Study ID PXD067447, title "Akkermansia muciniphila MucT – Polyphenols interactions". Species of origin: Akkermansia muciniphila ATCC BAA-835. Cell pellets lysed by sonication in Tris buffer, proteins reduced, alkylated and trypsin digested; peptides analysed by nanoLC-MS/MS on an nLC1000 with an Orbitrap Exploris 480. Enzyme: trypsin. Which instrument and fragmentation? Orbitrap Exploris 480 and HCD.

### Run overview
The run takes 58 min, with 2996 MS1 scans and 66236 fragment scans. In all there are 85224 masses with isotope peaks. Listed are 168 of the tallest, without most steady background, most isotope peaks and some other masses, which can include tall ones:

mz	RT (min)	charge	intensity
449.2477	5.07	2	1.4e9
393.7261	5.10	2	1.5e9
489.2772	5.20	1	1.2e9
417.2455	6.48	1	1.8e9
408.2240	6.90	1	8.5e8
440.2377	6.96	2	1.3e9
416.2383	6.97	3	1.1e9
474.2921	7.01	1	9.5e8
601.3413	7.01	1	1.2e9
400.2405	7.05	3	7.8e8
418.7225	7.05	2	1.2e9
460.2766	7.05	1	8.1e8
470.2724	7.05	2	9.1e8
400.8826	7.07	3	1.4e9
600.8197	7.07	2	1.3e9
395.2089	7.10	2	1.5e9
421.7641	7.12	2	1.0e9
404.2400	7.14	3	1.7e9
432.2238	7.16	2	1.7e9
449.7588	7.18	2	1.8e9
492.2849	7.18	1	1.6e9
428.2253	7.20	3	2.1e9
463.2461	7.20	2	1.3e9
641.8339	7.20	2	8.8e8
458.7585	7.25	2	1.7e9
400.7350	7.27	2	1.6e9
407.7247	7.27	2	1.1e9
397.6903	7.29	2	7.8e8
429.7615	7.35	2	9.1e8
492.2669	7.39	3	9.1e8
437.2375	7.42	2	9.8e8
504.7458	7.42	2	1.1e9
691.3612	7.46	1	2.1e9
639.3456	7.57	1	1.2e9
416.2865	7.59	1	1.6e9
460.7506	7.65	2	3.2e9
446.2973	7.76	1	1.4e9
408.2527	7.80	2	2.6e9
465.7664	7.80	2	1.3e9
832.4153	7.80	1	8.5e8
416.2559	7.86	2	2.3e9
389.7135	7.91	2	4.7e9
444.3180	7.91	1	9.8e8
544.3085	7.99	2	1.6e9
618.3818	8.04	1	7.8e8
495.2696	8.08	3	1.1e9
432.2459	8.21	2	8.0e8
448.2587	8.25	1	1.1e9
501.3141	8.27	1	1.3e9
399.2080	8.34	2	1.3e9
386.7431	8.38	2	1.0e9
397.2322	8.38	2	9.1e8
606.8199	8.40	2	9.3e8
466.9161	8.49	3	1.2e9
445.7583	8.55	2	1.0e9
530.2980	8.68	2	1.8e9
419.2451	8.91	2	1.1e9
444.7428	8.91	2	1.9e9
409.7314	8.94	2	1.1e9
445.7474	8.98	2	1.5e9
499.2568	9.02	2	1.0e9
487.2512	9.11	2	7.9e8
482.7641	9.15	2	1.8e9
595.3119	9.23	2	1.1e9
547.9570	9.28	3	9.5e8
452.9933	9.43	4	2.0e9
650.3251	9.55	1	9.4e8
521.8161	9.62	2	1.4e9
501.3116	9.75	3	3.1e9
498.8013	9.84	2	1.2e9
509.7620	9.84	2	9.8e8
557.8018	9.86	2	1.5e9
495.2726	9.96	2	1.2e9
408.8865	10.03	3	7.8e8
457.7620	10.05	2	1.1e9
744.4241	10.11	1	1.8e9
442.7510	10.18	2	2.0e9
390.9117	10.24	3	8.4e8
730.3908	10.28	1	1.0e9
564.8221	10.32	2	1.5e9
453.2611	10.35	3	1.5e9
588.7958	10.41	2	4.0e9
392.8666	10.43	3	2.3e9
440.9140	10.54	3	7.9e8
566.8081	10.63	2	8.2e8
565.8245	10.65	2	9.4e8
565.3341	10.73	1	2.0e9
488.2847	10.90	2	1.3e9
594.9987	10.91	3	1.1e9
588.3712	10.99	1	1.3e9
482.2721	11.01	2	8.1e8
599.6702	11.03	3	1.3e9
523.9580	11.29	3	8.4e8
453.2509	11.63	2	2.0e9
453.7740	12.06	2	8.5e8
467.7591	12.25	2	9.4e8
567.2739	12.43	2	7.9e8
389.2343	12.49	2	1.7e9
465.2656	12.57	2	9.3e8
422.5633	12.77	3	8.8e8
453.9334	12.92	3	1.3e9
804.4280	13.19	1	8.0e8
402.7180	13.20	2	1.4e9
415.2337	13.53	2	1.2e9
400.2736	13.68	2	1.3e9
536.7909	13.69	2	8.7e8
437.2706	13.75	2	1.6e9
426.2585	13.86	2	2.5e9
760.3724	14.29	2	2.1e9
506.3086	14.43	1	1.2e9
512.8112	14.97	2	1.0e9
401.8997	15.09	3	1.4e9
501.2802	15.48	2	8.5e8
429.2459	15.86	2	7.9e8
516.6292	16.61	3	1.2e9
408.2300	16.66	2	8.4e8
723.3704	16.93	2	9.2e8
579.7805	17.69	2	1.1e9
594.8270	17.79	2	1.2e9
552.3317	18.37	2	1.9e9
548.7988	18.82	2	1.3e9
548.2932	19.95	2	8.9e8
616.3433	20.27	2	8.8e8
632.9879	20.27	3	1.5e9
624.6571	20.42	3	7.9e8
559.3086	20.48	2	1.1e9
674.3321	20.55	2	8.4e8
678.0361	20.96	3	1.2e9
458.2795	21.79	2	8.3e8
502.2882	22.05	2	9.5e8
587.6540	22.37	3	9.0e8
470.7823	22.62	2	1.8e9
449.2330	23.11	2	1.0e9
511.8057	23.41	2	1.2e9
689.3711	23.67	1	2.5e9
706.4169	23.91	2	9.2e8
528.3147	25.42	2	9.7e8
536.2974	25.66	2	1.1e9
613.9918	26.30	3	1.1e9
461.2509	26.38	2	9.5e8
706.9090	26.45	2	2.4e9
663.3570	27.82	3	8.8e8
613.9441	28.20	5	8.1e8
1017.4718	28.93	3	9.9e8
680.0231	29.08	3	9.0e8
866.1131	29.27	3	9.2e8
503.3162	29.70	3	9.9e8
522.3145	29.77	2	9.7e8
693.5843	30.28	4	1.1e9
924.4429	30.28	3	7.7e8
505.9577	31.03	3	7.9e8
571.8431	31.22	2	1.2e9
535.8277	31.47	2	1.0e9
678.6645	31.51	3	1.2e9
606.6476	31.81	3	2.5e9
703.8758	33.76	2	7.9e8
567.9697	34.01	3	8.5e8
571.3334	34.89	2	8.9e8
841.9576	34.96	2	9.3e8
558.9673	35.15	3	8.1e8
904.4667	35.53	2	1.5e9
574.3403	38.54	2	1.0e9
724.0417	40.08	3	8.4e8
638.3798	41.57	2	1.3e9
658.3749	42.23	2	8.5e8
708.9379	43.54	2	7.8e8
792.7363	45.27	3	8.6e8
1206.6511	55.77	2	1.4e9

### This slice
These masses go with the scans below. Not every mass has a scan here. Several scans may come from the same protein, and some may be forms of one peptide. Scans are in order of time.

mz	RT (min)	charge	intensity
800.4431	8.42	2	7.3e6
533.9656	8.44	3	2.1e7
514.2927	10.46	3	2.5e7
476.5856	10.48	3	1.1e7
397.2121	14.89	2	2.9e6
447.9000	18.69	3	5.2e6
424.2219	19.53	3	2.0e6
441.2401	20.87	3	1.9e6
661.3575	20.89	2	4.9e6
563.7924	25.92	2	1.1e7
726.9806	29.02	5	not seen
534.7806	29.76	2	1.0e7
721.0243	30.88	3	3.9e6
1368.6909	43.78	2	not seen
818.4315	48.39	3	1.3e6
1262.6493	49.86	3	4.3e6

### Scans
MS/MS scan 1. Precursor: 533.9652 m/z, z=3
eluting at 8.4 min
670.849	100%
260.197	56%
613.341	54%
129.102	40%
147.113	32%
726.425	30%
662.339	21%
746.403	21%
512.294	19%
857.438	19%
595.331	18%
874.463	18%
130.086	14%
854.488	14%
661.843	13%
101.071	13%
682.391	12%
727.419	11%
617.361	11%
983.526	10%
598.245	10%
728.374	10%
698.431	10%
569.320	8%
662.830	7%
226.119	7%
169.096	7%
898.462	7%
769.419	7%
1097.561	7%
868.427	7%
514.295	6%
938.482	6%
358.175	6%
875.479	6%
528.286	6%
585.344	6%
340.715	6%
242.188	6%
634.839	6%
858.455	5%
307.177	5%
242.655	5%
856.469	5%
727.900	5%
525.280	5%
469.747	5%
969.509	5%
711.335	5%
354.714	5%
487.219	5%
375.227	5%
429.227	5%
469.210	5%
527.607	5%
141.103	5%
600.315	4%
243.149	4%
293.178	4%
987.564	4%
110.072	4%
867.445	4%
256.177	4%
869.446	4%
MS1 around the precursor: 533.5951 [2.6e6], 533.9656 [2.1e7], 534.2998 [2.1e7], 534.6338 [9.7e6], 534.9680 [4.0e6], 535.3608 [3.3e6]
ID: VRQGATLQENKDIK - 99%
Source protein: Putative sigma E regulatory protein, MucB/RseB (Amuc_1499, B2UL48)
Ion assignments: 147.113 -> y(1) | 260.197 -> y(2) | 375.227 -> y(3) | 617.361 -> y(5) | 746.403 -> y(6) | 874.463 -> y(7) | 256.177 -> b(2) | 512.294 -> b(5) | 613.341 -> b(6) | 307.177 -> b(6) 2+ | 726.425 -> b(7) | 854.488 -> b(8) | 983.526 -> b(9) | 1097.561 -> b(10) | 670.849 -> b(12) 2+ | 129.102 -> y(1)-H2O | 130.086 -> y(1)-NH3 | 242.188 -> y(2)-H2O | 857.438 -> y(7)-NH3 | 429.227 -> y(7)-NH3 2+ | 600.315 -> y(11)-NH3 2+ | 595.331 -> b(6)-H2O | 354.714 -> b(7)-H2O 2+ | 661.843 -> b(12)-H2O 2+ | 662.339 -> b(12)-NH3 2+ | 585.344 -> a(6) | 698.431 -> a(7) | 528.286 -> precursor-NH3 3+ | 358.175 -> NKD internal | 101.071 -> imm Q

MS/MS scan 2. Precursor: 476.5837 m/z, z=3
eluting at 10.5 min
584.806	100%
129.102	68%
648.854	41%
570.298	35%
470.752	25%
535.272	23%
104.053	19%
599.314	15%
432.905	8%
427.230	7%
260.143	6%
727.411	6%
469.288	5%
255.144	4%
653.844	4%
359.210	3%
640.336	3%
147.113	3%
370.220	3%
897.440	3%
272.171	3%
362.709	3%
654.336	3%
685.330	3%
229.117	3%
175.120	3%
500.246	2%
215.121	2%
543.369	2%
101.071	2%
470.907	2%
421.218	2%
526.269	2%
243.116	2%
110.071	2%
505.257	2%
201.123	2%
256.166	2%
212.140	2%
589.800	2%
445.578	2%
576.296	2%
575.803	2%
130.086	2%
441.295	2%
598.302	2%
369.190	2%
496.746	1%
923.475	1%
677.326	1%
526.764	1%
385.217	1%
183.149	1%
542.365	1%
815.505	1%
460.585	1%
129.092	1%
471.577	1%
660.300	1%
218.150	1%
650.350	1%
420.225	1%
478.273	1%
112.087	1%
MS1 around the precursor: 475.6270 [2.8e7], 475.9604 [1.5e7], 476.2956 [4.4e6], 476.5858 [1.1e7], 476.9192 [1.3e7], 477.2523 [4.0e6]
ID: MKVEVRDPSNPR - 90%
Source protein: Putative sigma E regulatory protein, MucB/RseB (Amuc_1499, B2UL48)
Ion assignments: 175.120 -> y(1) | 272.171 -> y(2) | 570.298 -> y(5) | 685.330 -> y(6) | 421.218 -> y(7) 2+ | 470.752 -> y(8) 2+ | 535.272 -> y(9) 2+ | 584.806 -> y(10) 2+ | 648.854 -> y(11) 2+ | 432.905 -> y(11) 3+ | 260.143 -> b(2) | 359.210 -> b(3) | 255.144 -> y(2)-NH3 | 369.190 -> y(3)-NH3 | 923.475 -> y(8)-NH3 | 526.269 -> y(9)-H2O 2+ | 526.764 -> y(9)-NH3 2+ | 575.803 -> y(10)-H2O 2+ | 576.296 -> y(10)-NH3 2+ | 640.336 -> y(11)-NH3 2+ | 243.116 -> b(2)-NH3 | 470.907 -> precursor-NH3 3+ | 201.123 -> VE-CO internal | 229.117 -> VE internal | 385.217 -> EVR internal | 500.246 -> EVRD internal | 104.053 -> imm M | 112.087 -> imm R-NH3

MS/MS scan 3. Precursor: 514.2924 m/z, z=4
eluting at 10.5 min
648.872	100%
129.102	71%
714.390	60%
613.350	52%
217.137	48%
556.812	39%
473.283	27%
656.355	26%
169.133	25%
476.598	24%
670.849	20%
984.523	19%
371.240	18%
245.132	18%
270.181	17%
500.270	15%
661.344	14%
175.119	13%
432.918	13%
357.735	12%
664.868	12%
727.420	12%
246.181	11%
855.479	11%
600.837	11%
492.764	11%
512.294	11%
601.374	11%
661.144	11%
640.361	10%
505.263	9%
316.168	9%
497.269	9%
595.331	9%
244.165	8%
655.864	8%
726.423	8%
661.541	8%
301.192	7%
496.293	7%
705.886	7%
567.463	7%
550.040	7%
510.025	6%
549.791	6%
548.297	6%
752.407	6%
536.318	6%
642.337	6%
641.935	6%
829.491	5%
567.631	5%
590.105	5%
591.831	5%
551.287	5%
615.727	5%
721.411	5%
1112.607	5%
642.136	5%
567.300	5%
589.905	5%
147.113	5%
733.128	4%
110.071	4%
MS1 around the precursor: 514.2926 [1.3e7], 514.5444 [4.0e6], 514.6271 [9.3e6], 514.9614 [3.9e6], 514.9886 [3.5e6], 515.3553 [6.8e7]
Compared with scan 1, this peptide measures about 454.27 Da heavier. The peaks in common include that scan's b(5), b(7) and b(12) 2+. Shifted by that mass: scan 1's y(1) to 601.374 (y(5) here), y(3) to 829.491 (y(7) here).
ID: VRQGATLQENKDIKGQIR - 99%
Source protein: Putative sigma E regulatory protein, MucB/RseB (Amuc_1499, B2UL48)
Ion assignments: 175.119 -> y(1) | 473.283 -> y(4) | 601.374 -> y(5) | 301.192 -> y(5) 2+ | 357.735 -> y(6) 2+ | 829.491 -> y(7) | 536.318 -> y(9) 2+ | 600.837 -> y(10) 2+ | 664.868 -> y(11) 2+ | 721.411 -> y(12) 2+ | 512.294 -> b(5) | 726.423 -> b(7) | 670.849 -> b(12) 2+ | 591.831 -> y(10)-H2O 2+ | 655.864 -> y(11)-H2O 2+ | 656.355 -> y(11)-NH3 2+ | 595.331 -> b(6)-H2O
Likely interfering peptide: IMALKEQNGGKPVR, 3+, precursor 514.29. Ions: 245.132 -> b(2) | 316.168 -> b(3) | 371.240 -> y(3) | 727.420 -> y(7) | 855.479 -> y(8) | 984.523 -> y(9)

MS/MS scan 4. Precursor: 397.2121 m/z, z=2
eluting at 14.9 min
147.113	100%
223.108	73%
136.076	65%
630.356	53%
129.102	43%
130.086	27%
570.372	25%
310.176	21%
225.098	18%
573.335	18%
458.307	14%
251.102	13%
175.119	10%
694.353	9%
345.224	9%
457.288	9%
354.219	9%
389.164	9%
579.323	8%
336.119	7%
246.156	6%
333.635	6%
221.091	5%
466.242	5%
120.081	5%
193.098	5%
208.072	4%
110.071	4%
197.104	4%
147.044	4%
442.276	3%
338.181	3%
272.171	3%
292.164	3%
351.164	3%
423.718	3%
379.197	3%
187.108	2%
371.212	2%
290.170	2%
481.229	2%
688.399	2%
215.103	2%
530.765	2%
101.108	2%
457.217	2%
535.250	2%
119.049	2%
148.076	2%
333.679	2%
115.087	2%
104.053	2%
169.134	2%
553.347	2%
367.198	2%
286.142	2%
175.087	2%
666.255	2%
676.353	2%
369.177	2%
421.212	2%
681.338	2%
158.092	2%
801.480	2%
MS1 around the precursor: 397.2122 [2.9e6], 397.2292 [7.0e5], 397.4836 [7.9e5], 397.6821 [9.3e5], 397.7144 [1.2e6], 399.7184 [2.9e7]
ID: YGDLVAR - 90%
Source protein: Phosphoribosylformimino-5-aminoimidazole carboxamide ribotide isomerase (Amuc_1457, B2UL06)
Ion assignments: 175.119 -> y(1) | 246.156 -> y(2) | 345.224 -> y(3) | 458.307 -> y(4) | 573.335 -> y(5) | 630.356 -> y(6) | 221.091 -> b(2) | 336.119 -> b(3) | 158.092 -> y(1)-NH3 | 193.098 -> a(2) | 286.142 -> GDL internal | 136.076 -> imm Y

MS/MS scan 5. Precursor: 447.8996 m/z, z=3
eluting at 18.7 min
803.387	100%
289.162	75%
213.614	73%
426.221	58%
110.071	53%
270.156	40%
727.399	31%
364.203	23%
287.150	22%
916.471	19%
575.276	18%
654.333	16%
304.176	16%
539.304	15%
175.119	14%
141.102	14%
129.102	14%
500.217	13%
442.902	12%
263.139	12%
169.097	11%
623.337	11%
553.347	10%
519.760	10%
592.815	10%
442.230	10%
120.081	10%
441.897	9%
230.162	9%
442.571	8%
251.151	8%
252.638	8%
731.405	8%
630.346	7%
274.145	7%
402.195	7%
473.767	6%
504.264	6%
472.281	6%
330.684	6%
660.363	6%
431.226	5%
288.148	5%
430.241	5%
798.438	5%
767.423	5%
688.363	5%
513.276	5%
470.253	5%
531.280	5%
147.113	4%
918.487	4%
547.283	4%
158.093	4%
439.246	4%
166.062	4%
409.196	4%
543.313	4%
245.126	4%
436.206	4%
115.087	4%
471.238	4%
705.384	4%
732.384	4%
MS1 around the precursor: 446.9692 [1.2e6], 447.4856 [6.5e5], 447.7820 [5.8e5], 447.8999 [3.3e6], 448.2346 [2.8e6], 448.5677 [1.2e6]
ID: FRPC[+71.0371]IDLHGGR - 90%
Source protein: Phosphoribosylformimino-5-aminoimidazole carboxamide ribotide isomerase (Amuc_1457, B2UL06)
Ion assignments: 175.119 -> y(1) | 289.162 -> y(3) | 426.221 -> y(4) | 213.614 -> y(4) 2+ | 539.304 -> y(5) | 270.156 -> y(5) 2+ | 654.333 -> y(6) | 767.423 -> y(7) | 471.238 -> y(8) 2+ | 519.760 -> y(9) 2+ | 304.176 -> b(2) | 575.276 -> b(4) | 688.363 -> b(5) | 803.387 -> b(6) | 402.195 -> b(6) 2+ | 916.471 -> b(7) | 158.093 -> y(1)-NH3 | 409.196 -> y(4)-NH3 | 287.150 -> b(2)-NH3 | 547.283 -> a(4) | 660.363 -> a(5) | 441.897 -> precursor-H2O 3+ | 251.151 -> LH internal | 500.217 -> PC[+71.0371]ID internal | 110.071 -> imm H | 120.081 -> imm F | 442.230 -> precursor-H2O 3+ iso1

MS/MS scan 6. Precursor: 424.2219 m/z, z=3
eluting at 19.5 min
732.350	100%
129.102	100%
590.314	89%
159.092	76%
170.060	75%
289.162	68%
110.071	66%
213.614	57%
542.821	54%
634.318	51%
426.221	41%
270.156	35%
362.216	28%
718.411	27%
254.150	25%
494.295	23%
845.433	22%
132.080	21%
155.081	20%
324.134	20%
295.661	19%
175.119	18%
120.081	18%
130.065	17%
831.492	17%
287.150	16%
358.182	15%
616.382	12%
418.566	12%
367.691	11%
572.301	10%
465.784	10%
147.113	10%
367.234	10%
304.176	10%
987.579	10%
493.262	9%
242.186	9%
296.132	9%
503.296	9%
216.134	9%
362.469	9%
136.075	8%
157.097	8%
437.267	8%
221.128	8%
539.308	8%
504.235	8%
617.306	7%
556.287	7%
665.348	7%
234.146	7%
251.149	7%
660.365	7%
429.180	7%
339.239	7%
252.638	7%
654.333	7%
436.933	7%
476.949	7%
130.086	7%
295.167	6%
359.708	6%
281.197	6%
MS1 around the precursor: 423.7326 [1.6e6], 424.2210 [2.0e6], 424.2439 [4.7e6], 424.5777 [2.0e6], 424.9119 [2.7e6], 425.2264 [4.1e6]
Against scan 5, the neutral mass is about 71.03 Da lighter. Recurring here: scan 5's b(2), y(1), y(3), y(4), y(4) 2+, y(5), y(5) 2+ and y(6). Shifted by that mass: that scan's b(4) to 504.235, b(6) to 732.350, b(7) to 845.433.
ID: FRPCIDLHGGR - 99%
Source protein: Phosphoribosylformimino-5-aminoimidazole carboxamide ribotide isomerase (Amuc_1457, B2UL06)
Ion assignments: 175.119 -> y(1) | 289.162 -> y(3) | 426.221 -> y(4) | 213.614 -> y(4) 2+ | 539.308 -> y(5) | 270.156 -> y(5) 2+ | 654.333 -> y(6) | 304.176 -> b(2) | 504.235 -> b(4) | 732.350 -> b(6) | 845.433 -> b(7) | 287.150 -> b(2)-NH3 | 429.180 -> PCID internal | 110.071 -> imm H | 120.081 -> imm F
Likely interfering peptide: WPGVIKPGTTSK, 3+, precursor 424.24. Ions: 147.113 -> y(1) | 234.146 -> y(2) | 493.262 -> y(5) | 590.314 -> y(6) | 718.411 -> y(7) | 831.492 -> y(8) | 987.579 -> y(10)

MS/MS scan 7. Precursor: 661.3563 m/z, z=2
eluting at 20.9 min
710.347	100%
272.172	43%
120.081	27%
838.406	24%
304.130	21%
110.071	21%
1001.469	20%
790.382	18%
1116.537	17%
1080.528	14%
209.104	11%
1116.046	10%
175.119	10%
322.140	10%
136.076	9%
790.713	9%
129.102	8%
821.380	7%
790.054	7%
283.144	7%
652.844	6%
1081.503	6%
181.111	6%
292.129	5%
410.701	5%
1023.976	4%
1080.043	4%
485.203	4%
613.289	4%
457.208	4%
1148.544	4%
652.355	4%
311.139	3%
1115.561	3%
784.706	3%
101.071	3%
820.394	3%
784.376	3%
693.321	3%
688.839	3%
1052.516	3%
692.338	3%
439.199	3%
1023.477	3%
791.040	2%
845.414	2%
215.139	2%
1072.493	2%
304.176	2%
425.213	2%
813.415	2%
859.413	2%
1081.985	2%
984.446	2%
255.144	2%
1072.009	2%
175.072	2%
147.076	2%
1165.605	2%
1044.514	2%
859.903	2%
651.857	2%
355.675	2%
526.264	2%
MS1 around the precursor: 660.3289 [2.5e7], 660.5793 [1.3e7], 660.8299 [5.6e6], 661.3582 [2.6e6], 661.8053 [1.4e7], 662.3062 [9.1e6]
ID: RLPMTYAGGISR - 90%
Source protein: Phosphoribosylformimino-5-aminoimidazole carboxamide ribotide isomerase (Amuc_1457, B2UL06)
Ion assignments: 175.119 -> y(1) | 1052.516 -> y(10) | 1165.605 -> y(11) | 652.355 -> precursor-H2O 2+ | 652.844 -> precursor-NH3 2+ | 136.076 -> imm Y
Likely interfering peptide: SSFYQPSTSYR, 2+, precursor 661.81. Ions: 175.072 -> b(2) | 322.140 -> b(3) | 425.213 -> y(3) | 485.203 -> b(4) | 526.264 -> y(4) | 710.347 -> y(6) | 838.406 -> y(7) | 1001.469 -> y(8) | 1148.544 -> y(9)

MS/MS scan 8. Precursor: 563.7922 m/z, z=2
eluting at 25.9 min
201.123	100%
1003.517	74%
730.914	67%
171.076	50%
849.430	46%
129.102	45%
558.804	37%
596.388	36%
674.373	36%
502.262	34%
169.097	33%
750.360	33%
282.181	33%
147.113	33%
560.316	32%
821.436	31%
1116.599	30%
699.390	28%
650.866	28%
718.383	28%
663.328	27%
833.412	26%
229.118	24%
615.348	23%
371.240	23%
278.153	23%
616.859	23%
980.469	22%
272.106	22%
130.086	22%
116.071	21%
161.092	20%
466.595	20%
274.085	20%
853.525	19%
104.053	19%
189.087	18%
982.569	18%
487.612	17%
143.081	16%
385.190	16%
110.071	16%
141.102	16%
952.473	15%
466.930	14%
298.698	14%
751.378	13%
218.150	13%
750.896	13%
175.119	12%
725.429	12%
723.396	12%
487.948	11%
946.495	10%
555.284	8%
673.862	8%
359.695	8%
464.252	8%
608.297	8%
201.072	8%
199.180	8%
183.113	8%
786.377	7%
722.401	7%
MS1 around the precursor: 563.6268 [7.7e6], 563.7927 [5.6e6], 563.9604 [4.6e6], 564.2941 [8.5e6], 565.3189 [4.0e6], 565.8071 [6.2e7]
ID: RFMIDSVMK - 98%
Source protein: Putative sigma E regulatory protein, MucB/RseB (Amuc_1499, B2UL48)
Ion assignments: 147.113 -> y(1) | 278.153 -> y(2) | 464.252 -> y(4) | 663.328 -> b(5) | 750.360 -> b(6) | 849.430 -> b(7) | 980.469 -> b(8) | 129.102 -> y(1)-H2O | 130.086 -> y(1)-NH3 | 821.436 -> a(7) | 952.473 -> a(8) | 104.053 -> imm M

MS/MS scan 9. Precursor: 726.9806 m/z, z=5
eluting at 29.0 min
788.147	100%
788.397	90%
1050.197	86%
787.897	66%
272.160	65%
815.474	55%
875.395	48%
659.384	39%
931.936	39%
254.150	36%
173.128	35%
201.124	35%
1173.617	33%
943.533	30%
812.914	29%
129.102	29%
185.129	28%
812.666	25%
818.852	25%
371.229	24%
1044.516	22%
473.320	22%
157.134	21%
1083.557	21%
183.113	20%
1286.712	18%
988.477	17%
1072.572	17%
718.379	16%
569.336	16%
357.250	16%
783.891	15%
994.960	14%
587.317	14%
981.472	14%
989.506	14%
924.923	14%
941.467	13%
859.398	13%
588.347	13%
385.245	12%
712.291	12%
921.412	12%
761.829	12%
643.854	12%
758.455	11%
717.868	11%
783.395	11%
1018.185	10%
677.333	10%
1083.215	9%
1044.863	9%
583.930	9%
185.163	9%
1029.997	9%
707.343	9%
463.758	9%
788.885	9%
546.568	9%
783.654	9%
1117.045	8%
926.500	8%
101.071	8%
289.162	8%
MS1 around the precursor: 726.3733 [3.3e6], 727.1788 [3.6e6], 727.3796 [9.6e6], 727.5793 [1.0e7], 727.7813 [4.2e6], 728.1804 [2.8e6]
ID: not identified

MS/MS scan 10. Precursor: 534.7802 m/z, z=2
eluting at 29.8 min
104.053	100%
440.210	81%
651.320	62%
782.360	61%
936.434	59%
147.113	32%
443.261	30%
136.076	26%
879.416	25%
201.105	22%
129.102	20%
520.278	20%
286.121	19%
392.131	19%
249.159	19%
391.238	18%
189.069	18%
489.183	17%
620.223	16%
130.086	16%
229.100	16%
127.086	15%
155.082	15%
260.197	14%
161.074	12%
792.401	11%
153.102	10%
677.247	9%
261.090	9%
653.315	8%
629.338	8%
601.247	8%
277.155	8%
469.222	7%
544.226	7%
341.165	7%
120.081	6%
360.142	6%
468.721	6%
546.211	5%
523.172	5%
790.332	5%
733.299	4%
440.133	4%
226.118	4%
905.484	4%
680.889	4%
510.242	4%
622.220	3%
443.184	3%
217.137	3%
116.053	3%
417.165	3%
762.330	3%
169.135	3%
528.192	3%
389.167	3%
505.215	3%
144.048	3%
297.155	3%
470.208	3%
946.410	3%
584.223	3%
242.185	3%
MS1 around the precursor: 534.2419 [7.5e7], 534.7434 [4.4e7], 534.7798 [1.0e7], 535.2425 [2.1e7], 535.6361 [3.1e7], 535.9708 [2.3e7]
ID: YLYWPQAK - 99%
Source protein: Putative sigma E regulatory protein, MucB/RseB (Amuc_1499, B2UL48)
Ion assignments: 147.113 -> y(1) | 443.261 -> y(4) | 629.338 -> y(5) | 792.401 -> y(6) | 905.484 -> y(7) | 277.155 -> b(2) | 440.210 -> b(3) | 129.102 -> y(1)-H2O | 130.086 -> y(1)-NH3 | 249.159 -> a(2) | 297.155 -> PQA internal | 136.076 -> imm Y
Likely interfering peptide: MGPMMEMIK, 2+, precursor 534.24. Ions: 189.069 -> b(2) | 260.197 -> y(2) | 286.121 -> b(3) | 391.238 -> y(3) | 520.278 -> y(4) | 651.320 -> y(5) | 677.247 -> b(6) | 782.360 -> y(6) | 879.416 -> y(7) | 936.434 -> y(8)

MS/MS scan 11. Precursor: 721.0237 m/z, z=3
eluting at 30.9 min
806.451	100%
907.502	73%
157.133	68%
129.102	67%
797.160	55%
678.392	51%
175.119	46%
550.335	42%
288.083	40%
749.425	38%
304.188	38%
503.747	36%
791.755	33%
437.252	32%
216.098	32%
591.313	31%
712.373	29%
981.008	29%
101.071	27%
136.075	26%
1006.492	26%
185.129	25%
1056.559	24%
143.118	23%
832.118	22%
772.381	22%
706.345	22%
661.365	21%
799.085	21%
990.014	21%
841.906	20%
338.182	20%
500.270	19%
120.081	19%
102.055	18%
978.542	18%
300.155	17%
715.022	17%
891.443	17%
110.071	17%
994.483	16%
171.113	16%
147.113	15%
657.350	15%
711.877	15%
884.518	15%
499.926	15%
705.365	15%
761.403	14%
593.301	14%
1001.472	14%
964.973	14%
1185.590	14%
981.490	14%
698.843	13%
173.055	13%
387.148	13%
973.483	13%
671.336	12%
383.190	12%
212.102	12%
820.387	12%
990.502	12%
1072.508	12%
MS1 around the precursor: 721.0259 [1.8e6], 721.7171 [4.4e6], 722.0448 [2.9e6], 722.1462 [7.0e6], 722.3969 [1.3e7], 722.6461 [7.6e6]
ID: TNFVSDRGAAWYADLYRR - 60%; alternatively another sequence or form - 40%
Source protein: Phosphoribosylformimino-5-aminoimidazole carboxamide ribotide isomerase (Amuc_1457, B2UL06), if the peptide is right
Ion assignments: 175.119 -> y(1) | 304.188 -> y(4) 2+ | 671.336 -> y(11) 2+ | 973.483 -> y(16) 2+ | 216.098 -> b(2) | 820.387 -> b(7) | 705.365 -> y(5)-NH3 | 841.906 -> y(14)-NH3 2+ | 891.443 -> y(15)-NH3 2+ | 964.973 -> y(16)-NH3 2+ | 1001.472 -> b(10)-H2O | 715.022 -> precursor-H2O 3+ | 120.081 -> imm F | 136.075 -> imm Y
Likely interfering peptide: AIDTLKLEGDEATGAQIVYR, 3+, precursor 721.71. Ions: 185.129 -> b(2) | 300.155 -> b(3) | 338.182 -> y(2) | 437.252 -> y(3) | 550.335 -> y(4) | 678.392 -> y(5) | 749.425 -> y(6) | 806.451 -> y(7) | 907.502 -> y(8) | 1056.559 -> b(10) | 1185.590 -> b(11)

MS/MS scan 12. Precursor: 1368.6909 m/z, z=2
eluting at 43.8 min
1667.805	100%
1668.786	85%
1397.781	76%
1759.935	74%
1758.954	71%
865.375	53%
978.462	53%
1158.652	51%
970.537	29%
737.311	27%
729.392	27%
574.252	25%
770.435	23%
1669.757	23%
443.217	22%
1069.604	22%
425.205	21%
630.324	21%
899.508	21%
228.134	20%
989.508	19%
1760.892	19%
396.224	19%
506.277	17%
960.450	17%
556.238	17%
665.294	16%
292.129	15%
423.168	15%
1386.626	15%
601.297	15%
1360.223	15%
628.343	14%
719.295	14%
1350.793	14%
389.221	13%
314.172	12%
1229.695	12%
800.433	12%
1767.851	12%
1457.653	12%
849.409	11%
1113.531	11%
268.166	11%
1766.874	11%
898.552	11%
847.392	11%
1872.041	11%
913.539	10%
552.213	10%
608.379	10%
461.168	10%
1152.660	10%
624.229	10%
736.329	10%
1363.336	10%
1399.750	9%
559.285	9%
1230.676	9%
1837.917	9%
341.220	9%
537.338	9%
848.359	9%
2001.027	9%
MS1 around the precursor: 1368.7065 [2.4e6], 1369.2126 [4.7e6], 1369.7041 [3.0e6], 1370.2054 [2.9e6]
ID: AGVLPVAQYAVPIAGTDVTYEDLSMR - 90%
Source protein: Putative sigma E regulatory protein, MucB/RseB (Amuc_1499, B2UL48)
Ion assignments: 506.277 -> y(4) | 1113.531 -> y(9) | 1386.626 -> y(12) | 1457.653 -> y(13) | 1667.805 -> y(15) | 1766.874 -> y(16) | 1837.917 -> y(17) | 228.134 -> b(3) | 341.220 -> b(4) | 537.338 -> b(6) | 608.379 -> b(7) | 899.508 -> b(9) | 970.537 -> b(10) | 1069.604 -> b(11) | 1350.793 -> b(14) | 268.166 -> PVA internal | 396.224 -> PVAQ internal | 630.324 -> PVAQYA internal

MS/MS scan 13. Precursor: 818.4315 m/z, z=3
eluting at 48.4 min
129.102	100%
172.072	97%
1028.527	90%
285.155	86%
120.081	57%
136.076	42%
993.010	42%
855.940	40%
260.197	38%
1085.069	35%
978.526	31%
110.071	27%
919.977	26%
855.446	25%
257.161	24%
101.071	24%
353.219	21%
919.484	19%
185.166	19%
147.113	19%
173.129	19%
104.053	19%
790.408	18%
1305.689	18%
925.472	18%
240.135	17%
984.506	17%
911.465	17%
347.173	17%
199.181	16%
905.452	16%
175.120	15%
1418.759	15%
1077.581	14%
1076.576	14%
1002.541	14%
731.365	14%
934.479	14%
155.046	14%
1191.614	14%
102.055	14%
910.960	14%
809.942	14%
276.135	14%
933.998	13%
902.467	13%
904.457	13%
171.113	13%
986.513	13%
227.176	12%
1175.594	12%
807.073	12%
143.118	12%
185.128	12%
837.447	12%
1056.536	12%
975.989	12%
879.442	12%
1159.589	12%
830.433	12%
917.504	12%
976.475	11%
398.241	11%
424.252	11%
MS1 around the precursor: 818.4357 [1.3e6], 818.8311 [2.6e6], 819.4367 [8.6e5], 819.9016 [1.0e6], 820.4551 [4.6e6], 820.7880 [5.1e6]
ID: GNLIAFQYQLNNVWNRFDLK - 99%
Source protein: Putative sigma E regulatory protein, MucB/RseB (Amuc_1499, B2UL48)
Ion assignments: 147.113 -> y(1) | 260.197 -> y(2) | 978.526 -> y(7) | 1077.581 -> y(8) | 1191.614 -> y(9) | 1305.689 -> y(10) | 1418.759 -> y(11) | 855.446 -> y(13) 2+ | 919.484 -> y(14) 2+ | 993.010 -> y(15) 2+ | 1028.527 -> y(16) 2+ | 1085.069 -> y(17) 2+ | 172.072 -> b(2) | 285.155 -> b(3) | 398.241 -> b(4) | 129.102 -> y(1)-H2O | 910.960 -> y(14)-NH3 2+ | 984.506 -> y(15)-NH3 2+ | 155.046 -> b(2)-NH3 | 257.161 -> a(3) | 185.128 -> IA internal | 199.181 -> LI-CO internal | 227.176 -> LI internal | 276.135 -> FQ internal | 347.173 -> AFQ internal | 101.071 -> imm Q | 120.081 -> imm F | 136.076 -> imm Y | 855.940 -> y(13) 2+ iso1 | 911.465 -> y(14)-NH3 2+ iso1

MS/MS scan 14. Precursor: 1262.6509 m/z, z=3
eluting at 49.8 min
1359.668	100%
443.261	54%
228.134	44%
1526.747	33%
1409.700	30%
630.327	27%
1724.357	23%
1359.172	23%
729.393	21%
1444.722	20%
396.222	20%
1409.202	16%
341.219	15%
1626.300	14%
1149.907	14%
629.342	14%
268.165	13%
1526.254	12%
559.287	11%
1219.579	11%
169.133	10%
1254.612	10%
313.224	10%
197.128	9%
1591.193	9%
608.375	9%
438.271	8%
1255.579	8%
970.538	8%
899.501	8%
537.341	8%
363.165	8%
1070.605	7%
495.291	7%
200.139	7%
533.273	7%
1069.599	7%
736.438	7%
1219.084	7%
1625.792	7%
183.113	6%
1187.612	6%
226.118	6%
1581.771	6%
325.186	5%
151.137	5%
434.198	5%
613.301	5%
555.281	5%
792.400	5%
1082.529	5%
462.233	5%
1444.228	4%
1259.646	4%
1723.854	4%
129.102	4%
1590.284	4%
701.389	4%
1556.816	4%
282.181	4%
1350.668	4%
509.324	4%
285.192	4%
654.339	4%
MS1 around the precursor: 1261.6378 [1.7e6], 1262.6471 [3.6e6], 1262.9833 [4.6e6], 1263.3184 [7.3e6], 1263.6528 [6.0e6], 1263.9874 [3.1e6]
Relative to scan 12, the neutral mass is about 1049.56 Da heavier. Recurring here: that scan's b(3), b(4), b(6), b(7), b(9), b(10) and b(11).
ID: AGVLPVAQYAVPIAGTDVTYEDLSMRYLYWPQAK - 90%
Source protein: Putative sigma E regulatory protein, MucB/RseB (Amuc_1499, B2UL48)
Ion assignments: 443.261 -> y(4) | 629.342 -> y(5) | 792.400 -> y(6) | 1359.172 -> y(23) 2+ | 1444.228 -> y(25) 2+ | 228.134 -> b(3) | 341.219 -> b(4) | 438.271 -> b(5) | 537.341 -> b(6) | 608.375 -> b(7) | 736.438 -> b(8) | 899.501 -> b(9) | 970.538 -> b(10) | 1069.599 -> b(11) | 129.102 -> y(1)-H2O | 200.139 -> a(3) | 313.224 -> a(4) | 169.133 -> PV-CO internal | 197.128 -> PV internal | 226.118 -> PQ internal | 268.165 -> PVA internal | 282.181 -> PIA internal | 363.165 -> AQY internal | 396.222 -> PVAQ internal | 462.233 -> VAQY internal | 555.281 -> PIAGTD internal | 559.287 -> PVAQY internal | 630.327 -> PVAQYA internal | 1070.605 -> b(11) iso1

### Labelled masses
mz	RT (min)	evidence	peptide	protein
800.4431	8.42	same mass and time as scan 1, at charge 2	VRQGATLQENKDIK	Putative sigma E regulatory protein, MucB/RseB (B2UL48)
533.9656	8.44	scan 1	VRQGATLQENKDIK	Putative sigma E regulatory protein, MucB/RseB (B2UL48)
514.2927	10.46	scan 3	VRQGATLQENKDIKGQIR	Putative sigma E regulatory protein, MucB/RseB (B2UL48)
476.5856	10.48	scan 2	MKVEVRDPSNPR	Putative sigma E regulatory protein, MucB/RseB (B2UL48)
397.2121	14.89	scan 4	YGDLVAR	Phosphoribosylformimino-5-aminoimidazole carboxamide ribotide isomerase (B2UL06)
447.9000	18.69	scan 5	FRPC[+71.0371]IDLHGGR	Phosphoribosylformimino-5-aminoimidazole carboxamide ribotide isomerase (B2UL06)
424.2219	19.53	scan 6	FRPCIDLHGGR	Phosphoribosylformimino-5-aminoimidazole carboxamide ribotide isomerase (B2UL06)
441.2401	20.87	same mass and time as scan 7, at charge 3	RLPMTYAGGISR	Phosphoribosylformimino-5-aminoimidazole carboxamide ribotide isomerase (B2UL06)
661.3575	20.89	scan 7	RLPMTYAGGISR	Phosphoribosylformimino-5-aminoimidazole carboxamide ribotide isomerase (B2UL06)
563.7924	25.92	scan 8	RFMIDSVMK	Putative sigma E regulatory protein, MucB/RseB (B2UL48)
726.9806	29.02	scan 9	no label	-
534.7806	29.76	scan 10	YLYWPQAK	Putative sigma E regulatory protein, MucB/RseB (B2UL48)
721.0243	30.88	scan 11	TNFVSDRGAAWYADLYRR (uncertain)	Phosphoribosylformimino-5-aminoimidazole carboxamide ribotide isomerase (B2UL06), if the peptide is right
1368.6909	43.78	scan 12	AGVLPVAQYAVPIAGTDVTYEDLSMR	Putative sigma E regulatory protein, MucB/RseB (B2UL48)
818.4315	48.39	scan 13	GNLIAFQYQLNNVWNRFDLK	Putative sigma E regulatory protein, MucB/RseB (B2UL48)
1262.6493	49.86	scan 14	AGVLPVAQYAVPIAGTDVTYEDLSMRYLYWPQAK	Putative sigma E regulatory protein, MucB/RseB (B2UL48)

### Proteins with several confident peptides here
- Scans 1, 2, 3, 8, 10, 12, 13 and 14: 8 peptides of Putative sigma E regulatory protein, MucB/RseB (Amuc_1499, B2UL48). These scans cover residues 41-58, 72-91, 107-140, 199-207 and 218-229 of its 243 residues.
- Scans 4, 5, 6 and 7: 3 peptides of Phosphoribosylformimino-5-aminoimidazole carboxamide ribotide isomerase (Amuc_1457, B2UL06). These scans cover residues 4-14, 201-212 and 245-251 of its 261 residues. Scan 11 may belong here too.